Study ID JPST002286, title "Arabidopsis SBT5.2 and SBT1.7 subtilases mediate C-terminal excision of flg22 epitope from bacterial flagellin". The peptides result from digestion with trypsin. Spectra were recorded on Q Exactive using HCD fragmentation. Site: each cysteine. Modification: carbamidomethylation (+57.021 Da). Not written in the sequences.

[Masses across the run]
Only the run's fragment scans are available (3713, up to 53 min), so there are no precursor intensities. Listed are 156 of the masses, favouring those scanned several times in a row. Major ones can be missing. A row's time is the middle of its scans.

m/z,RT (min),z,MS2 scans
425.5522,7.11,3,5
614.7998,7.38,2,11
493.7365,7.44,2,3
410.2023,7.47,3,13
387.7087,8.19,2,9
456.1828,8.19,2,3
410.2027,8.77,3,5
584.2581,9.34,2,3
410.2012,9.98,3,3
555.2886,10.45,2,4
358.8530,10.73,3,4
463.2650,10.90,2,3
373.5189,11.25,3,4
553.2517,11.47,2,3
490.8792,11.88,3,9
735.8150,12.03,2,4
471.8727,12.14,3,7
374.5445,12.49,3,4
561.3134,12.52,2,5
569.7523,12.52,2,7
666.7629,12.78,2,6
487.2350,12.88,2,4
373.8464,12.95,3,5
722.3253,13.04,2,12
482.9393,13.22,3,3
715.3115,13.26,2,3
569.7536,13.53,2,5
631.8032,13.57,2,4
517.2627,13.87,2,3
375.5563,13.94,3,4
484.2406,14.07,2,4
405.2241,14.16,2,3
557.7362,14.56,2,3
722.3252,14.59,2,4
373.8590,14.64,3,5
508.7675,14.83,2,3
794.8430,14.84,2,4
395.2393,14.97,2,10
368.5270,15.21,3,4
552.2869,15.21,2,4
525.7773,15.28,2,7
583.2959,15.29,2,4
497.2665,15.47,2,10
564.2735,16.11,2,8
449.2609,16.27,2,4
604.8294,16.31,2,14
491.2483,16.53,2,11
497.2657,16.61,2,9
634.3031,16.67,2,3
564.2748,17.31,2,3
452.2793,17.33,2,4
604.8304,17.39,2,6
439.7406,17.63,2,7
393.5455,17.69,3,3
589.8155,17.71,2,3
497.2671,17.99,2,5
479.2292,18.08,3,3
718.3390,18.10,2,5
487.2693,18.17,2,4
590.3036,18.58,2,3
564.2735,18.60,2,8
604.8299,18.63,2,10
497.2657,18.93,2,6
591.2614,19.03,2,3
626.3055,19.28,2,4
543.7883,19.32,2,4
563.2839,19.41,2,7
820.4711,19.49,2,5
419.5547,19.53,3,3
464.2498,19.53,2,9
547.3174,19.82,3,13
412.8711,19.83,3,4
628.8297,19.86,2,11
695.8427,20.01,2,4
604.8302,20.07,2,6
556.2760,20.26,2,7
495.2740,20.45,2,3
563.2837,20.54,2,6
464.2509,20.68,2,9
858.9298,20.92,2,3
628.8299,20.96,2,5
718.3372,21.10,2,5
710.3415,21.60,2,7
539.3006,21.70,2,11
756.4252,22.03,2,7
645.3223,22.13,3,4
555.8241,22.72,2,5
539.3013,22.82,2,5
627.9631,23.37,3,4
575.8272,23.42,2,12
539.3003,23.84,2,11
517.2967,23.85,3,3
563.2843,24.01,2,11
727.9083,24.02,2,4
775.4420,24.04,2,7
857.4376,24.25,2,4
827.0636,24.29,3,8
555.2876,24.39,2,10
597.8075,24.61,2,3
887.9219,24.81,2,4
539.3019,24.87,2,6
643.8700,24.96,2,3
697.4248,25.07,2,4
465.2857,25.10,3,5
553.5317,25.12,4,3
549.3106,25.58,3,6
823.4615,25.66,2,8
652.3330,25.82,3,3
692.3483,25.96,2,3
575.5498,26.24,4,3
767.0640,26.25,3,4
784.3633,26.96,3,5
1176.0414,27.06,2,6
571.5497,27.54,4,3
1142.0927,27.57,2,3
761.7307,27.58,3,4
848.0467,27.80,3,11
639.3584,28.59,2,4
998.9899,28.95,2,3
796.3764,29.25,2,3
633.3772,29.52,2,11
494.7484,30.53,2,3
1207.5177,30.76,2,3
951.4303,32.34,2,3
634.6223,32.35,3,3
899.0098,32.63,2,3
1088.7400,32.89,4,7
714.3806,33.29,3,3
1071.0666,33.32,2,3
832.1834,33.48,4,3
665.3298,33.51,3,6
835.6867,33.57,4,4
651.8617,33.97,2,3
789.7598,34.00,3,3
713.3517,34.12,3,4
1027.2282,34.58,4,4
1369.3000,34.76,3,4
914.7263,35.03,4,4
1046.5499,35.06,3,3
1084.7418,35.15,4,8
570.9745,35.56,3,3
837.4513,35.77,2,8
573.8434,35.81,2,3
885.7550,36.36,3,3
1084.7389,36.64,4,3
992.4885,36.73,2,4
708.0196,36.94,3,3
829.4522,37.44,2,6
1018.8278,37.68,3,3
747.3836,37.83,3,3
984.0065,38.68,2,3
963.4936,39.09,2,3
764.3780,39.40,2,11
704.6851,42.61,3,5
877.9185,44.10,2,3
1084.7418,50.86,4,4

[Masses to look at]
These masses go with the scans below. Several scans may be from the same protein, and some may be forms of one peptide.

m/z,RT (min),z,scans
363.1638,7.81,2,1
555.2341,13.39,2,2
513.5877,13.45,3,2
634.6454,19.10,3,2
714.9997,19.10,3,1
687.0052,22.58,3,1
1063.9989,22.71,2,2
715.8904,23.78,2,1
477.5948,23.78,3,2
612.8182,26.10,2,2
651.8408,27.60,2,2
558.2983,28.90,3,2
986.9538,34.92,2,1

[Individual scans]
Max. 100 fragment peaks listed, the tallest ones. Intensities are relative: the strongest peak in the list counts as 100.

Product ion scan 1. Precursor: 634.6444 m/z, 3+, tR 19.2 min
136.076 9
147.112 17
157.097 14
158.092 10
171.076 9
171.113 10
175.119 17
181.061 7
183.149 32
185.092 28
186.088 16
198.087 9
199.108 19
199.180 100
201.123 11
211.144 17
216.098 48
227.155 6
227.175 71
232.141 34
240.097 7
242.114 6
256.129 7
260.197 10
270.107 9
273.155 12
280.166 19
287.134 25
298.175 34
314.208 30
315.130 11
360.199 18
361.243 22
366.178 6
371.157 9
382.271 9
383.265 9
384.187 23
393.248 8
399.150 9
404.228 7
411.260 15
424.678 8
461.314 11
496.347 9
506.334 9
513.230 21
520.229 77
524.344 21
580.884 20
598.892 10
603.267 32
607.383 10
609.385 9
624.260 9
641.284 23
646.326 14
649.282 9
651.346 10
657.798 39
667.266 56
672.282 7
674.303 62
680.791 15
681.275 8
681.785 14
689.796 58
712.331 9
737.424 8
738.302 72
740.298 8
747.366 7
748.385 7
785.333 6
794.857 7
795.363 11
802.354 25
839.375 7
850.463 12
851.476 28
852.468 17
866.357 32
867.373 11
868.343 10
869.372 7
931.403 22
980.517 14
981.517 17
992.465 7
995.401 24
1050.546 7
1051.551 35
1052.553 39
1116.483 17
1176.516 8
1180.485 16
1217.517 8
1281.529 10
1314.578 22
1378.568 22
Ranked matches:
1. ILSPLPTGQEQAM[Oxidation]CQGR	0.99
Protein: Late embryogenesis abundant (LEA) protein-like protein (At5g60530, A0A654GCX5, Arabidopsis thaliana)
What each peak is: y1-NH3 (158.092), y1 (175.119), a2 (199.180), b2 (227.175), y2 (232.141), int(PTG) (256.129), int(LSP-H2O) (280.166), int(LSP) (298.175), b3 (314.208), int(GQE) (315.130), y3 (360.199), a4 (383.265), int(PTGQ) (384.187), b4-H2O (393.248), b4 (411.260), a5 (496.347), b5-H2O (506.334), int(PTGQE) (513.230), y4 (520.229), b5 (524.344), y5-CH4SO (603.267), int(PTGQEQ) (641.284), y12-CH4SO(2+) (657.798), y5 (667.266), y6-CH4SO (674.303), y12-H2O(2+) (680.791), y12-NH3(2+) (681.275), y12(2+) (689.796), y6 (738.302), y14(2+) (794.857), y14(2+) 13C (795.363), y7 (866.357), y8-CH4SO (931.403), y8 (995.401), y10-CH4SO (1116.483), y10 (1180.485), y11 (1281.529), y12-CH4SO (1314.578)
Probably co-isolated: TNAENEFVTIK (2+, m/z 633.32): y1 (147.112), b2 (216.098), y2 (260.197), b3 (287.134), y3 (361.243), y5 (607.383), y7 (850.463), y9 (1050.546)

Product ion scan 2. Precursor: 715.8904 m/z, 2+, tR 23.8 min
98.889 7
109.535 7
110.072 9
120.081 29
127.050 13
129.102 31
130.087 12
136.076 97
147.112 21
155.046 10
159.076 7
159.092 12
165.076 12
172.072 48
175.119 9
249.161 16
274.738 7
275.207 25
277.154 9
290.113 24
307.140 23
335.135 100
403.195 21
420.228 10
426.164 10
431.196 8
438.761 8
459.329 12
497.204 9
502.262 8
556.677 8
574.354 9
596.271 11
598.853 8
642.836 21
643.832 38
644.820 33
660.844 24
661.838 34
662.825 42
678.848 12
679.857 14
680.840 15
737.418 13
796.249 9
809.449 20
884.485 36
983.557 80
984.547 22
Ranked matches:
1. GNYIVFYDAIKK	0.99
Protein: Alpha-L-arabinofuranosidase 1 (ASD1, Q9SG80, Arabidopsis thaliana)
What each peak is: immonium F (120.081), y1-H2O (129.102), y1-NH3 (130.087), immonium Y (136.076), y1 (147.112), b2-NH3 (155.046), b2 (172.072), int(YI-CO) (249.161), y2 (275.207), int(YI) (277.154), a3 (307.140), b3 (335.135), int(FYD) (426.164), b4-NH3 (431.196), y4 (459.329), int(FYDA) (497.204), y5 (574.354), b11(2+) (642.836), y6 (737.418), y7 (884.485), y8 (983.557)

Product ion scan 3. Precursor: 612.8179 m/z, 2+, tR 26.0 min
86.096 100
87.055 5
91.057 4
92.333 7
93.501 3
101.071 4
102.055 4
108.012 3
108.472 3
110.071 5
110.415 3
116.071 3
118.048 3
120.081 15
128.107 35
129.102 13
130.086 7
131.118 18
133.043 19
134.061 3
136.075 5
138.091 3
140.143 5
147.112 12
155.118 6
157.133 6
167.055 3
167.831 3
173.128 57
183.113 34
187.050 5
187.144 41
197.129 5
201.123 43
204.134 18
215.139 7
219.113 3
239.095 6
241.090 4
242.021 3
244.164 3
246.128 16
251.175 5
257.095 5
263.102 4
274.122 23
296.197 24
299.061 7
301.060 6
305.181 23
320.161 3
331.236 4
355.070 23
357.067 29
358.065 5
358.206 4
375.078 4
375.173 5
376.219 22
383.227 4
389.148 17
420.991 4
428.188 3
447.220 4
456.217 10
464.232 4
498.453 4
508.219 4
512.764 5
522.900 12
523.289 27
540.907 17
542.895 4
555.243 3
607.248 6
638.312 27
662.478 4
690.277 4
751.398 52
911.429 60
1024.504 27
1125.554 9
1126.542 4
Ranked matches:
1. VTLCLDFATGK	0.99
Protein: Non-specific lipid transfer protein GPI-anchored 1 (LTPG1, Q9C7F7, Arabidopsis thaliana)
What each peak is: immonium L/I (86.096), immonium F (120.081), y1-H2O (129.102), y1-NH3 (130.086), immonium C(cam) (133.043), y1 (147.112), a2 (173.128), b2-H2O (183.113), int(TL-CO) (187.144), int(TL-H2O) (197.129), b2 (201.123), y2 (204.134), int(TL) (215.139), int(FA) (219.113), int(LC-CO) (246.128), int(DF) (263.102), int(LC) (274.122), b3-H2O (296.197), y3 (305.181), int(FAT) (320.161), y4-H2O (358.206), y4 (376.219), int(CLD) (389.148), y8(2+) (456.217), y9(2+) (512.764), y5 (523.289), y6 (638.312), y7 (751.398), y8 (911.429), y9 (1024.504), y10 (1125.554)

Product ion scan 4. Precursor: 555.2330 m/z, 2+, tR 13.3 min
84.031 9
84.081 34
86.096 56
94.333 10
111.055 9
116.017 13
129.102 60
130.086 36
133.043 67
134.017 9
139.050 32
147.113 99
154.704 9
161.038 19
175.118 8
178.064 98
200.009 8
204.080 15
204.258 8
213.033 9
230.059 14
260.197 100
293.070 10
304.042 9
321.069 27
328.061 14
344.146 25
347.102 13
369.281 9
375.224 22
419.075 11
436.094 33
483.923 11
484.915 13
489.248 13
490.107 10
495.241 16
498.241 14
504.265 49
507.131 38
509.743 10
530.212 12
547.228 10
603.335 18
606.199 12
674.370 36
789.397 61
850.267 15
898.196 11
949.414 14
Ranked matches:
1. CCDAVEDIK	0.99
Protein: Non-specific lipid transfer protein GPI-anchored 1 (LTPG1, Q9C7F7, Arabidopsis thaliana)
What each peak is: immonium K-NH3 (84.081), immonium L/I (86.096), y1-H2O (129.102), y1-NH3 (130.086), a1 (133.043), y1 (147.113), y2 (260.197), a2 (293.070), b2 (321.069), int(VED) (344.146), int(CDA) (347.102), y3 (375.224), b3 (436.094), y4 (504.265), b4 (507.131), y5 (603.335), b5 (606.199), y6 (674.370), y7 (789.397), b7 (850.267)

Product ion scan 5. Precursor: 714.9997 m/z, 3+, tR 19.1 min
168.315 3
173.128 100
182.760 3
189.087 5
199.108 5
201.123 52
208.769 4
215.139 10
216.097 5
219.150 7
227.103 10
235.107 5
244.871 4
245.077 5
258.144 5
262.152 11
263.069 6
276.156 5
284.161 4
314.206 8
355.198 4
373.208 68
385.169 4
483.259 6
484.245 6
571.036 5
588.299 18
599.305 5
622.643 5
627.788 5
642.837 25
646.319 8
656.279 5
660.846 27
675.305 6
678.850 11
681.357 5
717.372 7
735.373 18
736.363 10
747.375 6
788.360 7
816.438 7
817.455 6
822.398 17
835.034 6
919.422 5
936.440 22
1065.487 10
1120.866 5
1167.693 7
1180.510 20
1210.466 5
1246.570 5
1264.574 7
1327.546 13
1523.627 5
Ranked matches:
1. TVLTSTNVM[Oxidation]DENSFSQPEK	0.99
Protein: Alpha-L-arabinofuranosidase 1 (ASD1, Q9SG80, Arabidopsis thaliana)
What each peak is: a2 (173.128), int(TS) (189.087), int(PE-CO) (199.108), b2 (201.123), int(LT) (215.139), int(TN) (216.097), int(PE) (227.103), int(SF) (235.107), int(DE) (245.077), y2-H2O (258.144), int(M[Oxidation]D) (263.069), y2 (276.156), b3 (314.206), y3-H2O (355.198), y3 (373.208), y4-H2O (483.259), y4-NH3 (484.245), y5 (588.299), b7 (717.372), y6 (735.373), b8 (816.438), y7 (822.398), y8-NH3 (919.422), y8 (936.440), y9 (1065.487), y10 (1180.510), y11 (1327.546), y13-NH3 (1523.627)

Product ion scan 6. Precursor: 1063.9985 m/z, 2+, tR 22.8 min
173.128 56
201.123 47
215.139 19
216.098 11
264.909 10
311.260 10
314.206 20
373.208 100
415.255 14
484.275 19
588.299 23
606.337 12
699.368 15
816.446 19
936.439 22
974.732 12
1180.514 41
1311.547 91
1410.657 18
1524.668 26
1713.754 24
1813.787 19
Compared with scan 5, the neutral mass is about 15.99 Da lighter. Shared peaks include scan 5's b2, b3, b8, y3, y5, y8 and y10. Moved by the same mass: that scan's y11 to 1311.547.
Ranked matches:
1. TVLTSTNVMDENSFSQPEK	0.99
Protein: Alpha-L-arabinofuranosidase 1 (ASD1, Q9SG80, Arabidopsis thaliana)
What each peak is: a2 (173.128), b2 (201.123), int(LT) (215.139), int(TN) (216.098), b3 (314.206), y3 (373.208), b4 (415.255), b5-H2O (484.275), y5 (588.299), b7-H2O (699.368), b8 (816.446), y8 (936.439), y10 (1180.514), y11 (1311.547), y13 (1524.668), y16 (1813.787)

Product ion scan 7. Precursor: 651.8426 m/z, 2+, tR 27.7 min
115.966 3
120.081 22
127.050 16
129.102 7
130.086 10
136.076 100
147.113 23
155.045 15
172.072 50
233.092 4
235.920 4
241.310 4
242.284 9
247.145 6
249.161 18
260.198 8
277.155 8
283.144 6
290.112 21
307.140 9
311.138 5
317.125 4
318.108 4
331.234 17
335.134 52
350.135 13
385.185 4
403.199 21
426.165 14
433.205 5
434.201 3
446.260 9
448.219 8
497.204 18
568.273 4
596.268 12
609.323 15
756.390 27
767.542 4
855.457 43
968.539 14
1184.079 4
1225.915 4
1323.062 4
Against scan 2, this peptide measures about 128.10 Da lighter. The peaks in common include that scan's b2, b3 and y1. Shifted by that mass: scan 2's y4 to 331.234 (y3 here), y5 to 446.260 (y4 here), y6 to 609.323 (y5 here), y7 to 756.390 (y6 here), y8 to 855.457 (y7 here).
Ranked matches:
1. GNYIVFYDAIK	0.99
Protein: Alpha-L-arabinofuranosidase 1 (ASD1, Q9SG80, Arabidopsis thaliana)
What each peak is: immonium F (120.081), y1-H2O (129.102), y1-NH3 (130.086), immonium Y (136.076), y1 (147.113), b2-NH3 (155.045), b2 (172.072), int(VF) (247.145), int(YI-CO) (249.161), y2 (260.198), int(YI) (277.155), int(FY-CO) (283.144), a3 (307.140), int(FY) (311.138), b3-H2O (317.125), b3-NH3 (318.108), y3 (331.234), b3 (335.134), int(YDA) (350.135), int(FYD) (426.165), y4 (446.260), b4 (448.219), int(FYDA) (497.204), y5 (609.323), y6 (756.390), y7 (855.457), y8 (968.539)

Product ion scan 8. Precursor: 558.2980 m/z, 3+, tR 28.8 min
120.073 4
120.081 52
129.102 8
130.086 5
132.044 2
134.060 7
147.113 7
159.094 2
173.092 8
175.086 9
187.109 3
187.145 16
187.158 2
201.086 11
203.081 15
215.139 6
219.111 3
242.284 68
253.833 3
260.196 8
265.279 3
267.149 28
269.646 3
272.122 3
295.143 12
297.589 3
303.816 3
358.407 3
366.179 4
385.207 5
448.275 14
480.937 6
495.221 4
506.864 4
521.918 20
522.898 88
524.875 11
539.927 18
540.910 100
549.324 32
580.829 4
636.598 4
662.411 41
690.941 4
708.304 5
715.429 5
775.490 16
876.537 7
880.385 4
Ranked matches:
1. FFAESSGATLLTSTLK	0.99
Protein: Alpha-L-arabinofuranosidase 1 (ASD1, Q9SG80, Arabidopsis thaliana)
What each peak is: immonium F (120.081), y1-H2O (129.102), y1-NH3 (130.086), y1 (147.113), y2 (260.196), a2 (267.149), b2 (295.143), b3 (366.179), y4 (448.275), b4 (495.221), y5 (549.324), y12-H2O(2+) (580.829), y6 (662.411), b7-H2O (708.304), y7 (775.490), y8 (876.537), b9-H2O (880.385)

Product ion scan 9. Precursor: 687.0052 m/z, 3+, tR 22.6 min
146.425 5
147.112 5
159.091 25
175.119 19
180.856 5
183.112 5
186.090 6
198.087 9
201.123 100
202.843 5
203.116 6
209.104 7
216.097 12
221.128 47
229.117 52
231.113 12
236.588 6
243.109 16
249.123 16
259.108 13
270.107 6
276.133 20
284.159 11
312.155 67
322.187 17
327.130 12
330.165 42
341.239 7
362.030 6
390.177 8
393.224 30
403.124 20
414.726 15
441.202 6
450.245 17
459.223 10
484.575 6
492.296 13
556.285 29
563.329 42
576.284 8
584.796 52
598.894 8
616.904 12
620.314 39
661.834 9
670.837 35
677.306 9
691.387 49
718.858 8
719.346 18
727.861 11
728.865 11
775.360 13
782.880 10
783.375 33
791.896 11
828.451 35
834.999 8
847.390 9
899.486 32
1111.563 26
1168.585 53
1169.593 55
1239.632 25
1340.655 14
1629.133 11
Ranked matches:
1. DLTFQNTAGPDAHQAVAFR	0.99
Protein: Probable pectinesterase/pectinesterase inhibitor 51 (PME51, Q9LXD9, Arabidopsis thaliana)
What each peak is: y1 (175.119), int(NT-H2O) (198.087), a2 (201.123), int(AH) (209.104), int(NT) (216.097), int(TF-CO) (221.128), b2 (229.117), int(TF-H2O) (231.113), int(QN) (243.109), int(TF) (249.123), int(GPD) (270.107), int(FQ) (276.133), b3-H2O (312.155), y2 (322.187), b3 (330.165), int(FQN) (390.177), y3 (393.224), y7(2+) (414.726), y8(2+) (450.245), b4-H2O (459.223), y4 (492.296), y10(2+) (556.285), y5 (563.329), y11-NH3(2+) (576.284), y11(2+) (584.796), y12(2+) (620.314), y13-H2O(2+) (661.834), y13(2+) (670.837), y6 (691.387), y14-H2O(2+) (718.858), y14(2+) (727.861), b15-H2O(2+) (775.360), y15-H2O(2+) (782.880), y15-NH3(2+) (783.375), y15(2+) (791.896), y7 (828.451), y8 (899.486), y10 (1111.563), y11 (1168.585), y11 13C (1169.593), y12 (1239.632), y13 (1340.655)

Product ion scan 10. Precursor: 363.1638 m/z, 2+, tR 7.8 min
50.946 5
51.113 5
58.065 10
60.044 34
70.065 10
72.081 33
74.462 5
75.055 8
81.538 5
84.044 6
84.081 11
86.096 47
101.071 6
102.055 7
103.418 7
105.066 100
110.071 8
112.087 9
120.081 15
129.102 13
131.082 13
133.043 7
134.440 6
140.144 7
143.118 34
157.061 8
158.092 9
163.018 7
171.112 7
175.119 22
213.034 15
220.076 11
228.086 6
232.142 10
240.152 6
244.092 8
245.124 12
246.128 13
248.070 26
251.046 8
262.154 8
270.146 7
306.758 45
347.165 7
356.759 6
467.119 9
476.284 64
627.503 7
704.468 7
Ranked matches: unidentified

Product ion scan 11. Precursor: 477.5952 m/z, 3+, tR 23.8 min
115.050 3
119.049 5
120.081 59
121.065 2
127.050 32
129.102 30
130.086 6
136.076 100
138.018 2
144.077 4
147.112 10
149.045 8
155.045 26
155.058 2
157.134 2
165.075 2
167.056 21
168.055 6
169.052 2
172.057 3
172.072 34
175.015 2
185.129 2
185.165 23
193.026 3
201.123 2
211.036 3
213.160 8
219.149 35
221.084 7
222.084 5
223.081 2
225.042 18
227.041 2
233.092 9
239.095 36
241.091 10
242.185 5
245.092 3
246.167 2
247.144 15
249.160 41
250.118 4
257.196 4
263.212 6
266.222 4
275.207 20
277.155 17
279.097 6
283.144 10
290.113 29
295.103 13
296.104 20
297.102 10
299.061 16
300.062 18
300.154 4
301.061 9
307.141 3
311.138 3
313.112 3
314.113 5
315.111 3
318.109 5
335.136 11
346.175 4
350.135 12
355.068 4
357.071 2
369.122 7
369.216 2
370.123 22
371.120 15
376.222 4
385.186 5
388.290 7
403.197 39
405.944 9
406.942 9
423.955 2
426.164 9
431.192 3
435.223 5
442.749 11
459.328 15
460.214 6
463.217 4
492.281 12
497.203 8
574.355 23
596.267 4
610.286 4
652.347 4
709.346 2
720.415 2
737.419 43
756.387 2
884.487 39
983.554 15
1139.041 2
The same neutral mass as scan 2, at another charge and at about the same time. The peaks in common include scan 2's b3, y1, y2, y4, y5, y6, y7 and y8.
Ranked matches:
1. GNYIVFYDAIKK	0.99
Protein: Alpha-L-arabinofuranosidase 1 (ASD1, Q9SG80, Arabidopsis thaliana)
What each peak is: immonium F (120.081), y1-H2O (129.102), y1-NH3 (130.086), immonium Y (136.076), a2 (144.077), y1 (147.112), b2-NH3 (155.045), b2 (172.072), y2-H2O (257.196), y2 (275.207), int(DAI) (300.154), a3 (307.141), b3-NH3 (318.109), b3 (335.136), int(YDA) (350.135), y6(2+) (369.216), int(YIV) (376.222), y3 (388.290), int(FYD) (426.164), b4-NH3 (431.192), y7(2+) (442.749), y4 (459.328), int(YDAI) (463.217), y8(2+) (492.281), int(FYDA) (497.203), y5 (574.355), y6 (737.419), y7 (884.487), y8 (983.554)

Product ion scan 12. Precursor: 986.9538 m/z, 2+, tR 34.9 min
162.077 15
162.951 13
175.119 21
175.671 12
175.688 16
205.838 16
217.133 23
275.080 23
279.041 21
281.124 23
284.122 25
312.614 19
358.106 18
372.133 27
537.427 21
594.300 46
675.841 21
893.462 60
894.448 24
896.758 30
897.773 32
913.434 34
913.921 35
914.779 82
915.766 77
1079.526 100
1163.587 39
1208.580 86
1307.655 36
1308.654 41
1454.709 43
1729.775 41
Ranked matches:
1. FPGGCFVEGEWLSNAFR	0.99
Protein: Alpha-L-arabinofuranosidase 1 (ASD1, Q9SG80, Arabidopsis thaliana)
What each peak is: y1 (175.119), a2 (217.133), int(GGC) (275.080), int(PGGC) (372.133), y5 (594.300), y7 (893.462), y16(2+) (913.434), y9 (1079.526), y10 (1208.580), y11 (1307.655), y11 13C (1308.654), y12 (1454.709)

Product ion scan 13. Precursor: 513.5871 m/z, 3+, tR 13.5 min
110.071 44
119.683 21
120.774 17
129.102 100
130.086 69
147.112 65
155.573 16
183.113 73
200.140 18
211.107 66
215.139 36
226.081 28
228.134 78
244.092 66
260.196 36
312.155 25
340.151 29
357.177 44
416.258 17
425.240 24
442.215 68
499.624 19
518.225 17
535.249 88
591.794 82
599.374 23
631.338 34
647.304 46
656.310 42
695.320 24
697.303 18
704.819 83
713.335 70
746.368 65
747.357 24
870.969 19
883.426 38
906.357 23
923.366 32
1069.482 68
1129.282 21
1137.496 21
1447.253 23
Ranked matches:
1. LNELGEHDNEQLK	0.99
Protein: GDSL esterase/lipase At1g28660 (At1g28660, Q9FPE4, Arabidopsis thaliana)
What each peak is: immonium H (110.071), y1-H2O (129.102), y1-NH3 (130.086), y1 (147.112), a2 (200.140), b2-NH3 (211.107), int(NE-H2O) (226.081), b2 (228.134), int(NE) (244.092), y2 (260.196), b3-NH3 (340.151), b3 (357.177), y7(2+) (442.215), y9(2+) (535.249), y10(2+) (591.794), y5 (631.338), y11-H2O(2+) (647.304), y11(2+) (656.310), y12-NH3(2+) (704.819), y12(2+) (713.335), y6 (746.368), y7 (883.426), y9 (1069.482)

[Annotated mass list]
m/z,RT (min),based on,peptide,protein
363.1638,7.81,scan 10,no label,-
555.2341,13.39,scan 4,CCDAVEDIK,LTPG1
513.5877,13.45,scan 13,LNELGEHDNEQLK,At1g28660
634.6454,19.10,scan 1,ILSPLPTGQEQAM[Oxidation]CQGR,Late embryogenesis abundant (LEA) protein-like protein (A0A654GCX5)
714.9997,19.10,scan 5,TVLTSTNVM[Oxidation]DENSFSQPEK,ASD1
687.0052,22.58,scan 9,DLTFQNTAGPDAHQAVAFR,PME51
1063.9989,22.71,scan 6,TVLTSTNVMDENSFSQPEK,ASD1
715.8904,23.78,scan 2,GNYIVFYDAIKK,ASD1
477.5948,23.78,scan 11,GNYIVFYDAIKK,ASD1
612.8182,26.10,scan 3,VTLCLDFATGK,LTPG1
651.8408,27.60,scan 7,GNYIVFYDAIK,ASD1
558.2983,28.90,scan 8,FFAESSGATLLTSTLK,ASD1
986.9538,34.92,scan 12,FPGGCFVEGEWLSNAFR,ASD1

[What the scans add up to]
- Scans 2, 5, 6, 7, 8, 11 and 12: 5 peptides of Alpha-L-arabinofuranosidase 1 (ASD1, Q9SG80, Arabidopsis thaliana). These scans cover residues 265-281, 397-408, 538-553 and 608-626 of its 678 residues.
- Scans 3 and 4: 2 peptides of Non-specific lipid transfer protein GPI-anchored 1 (LTPG1, Q9C7F7, Arabidopsis thaliana). These scans cover residues 42-52 and 60-68 of its 193 residues.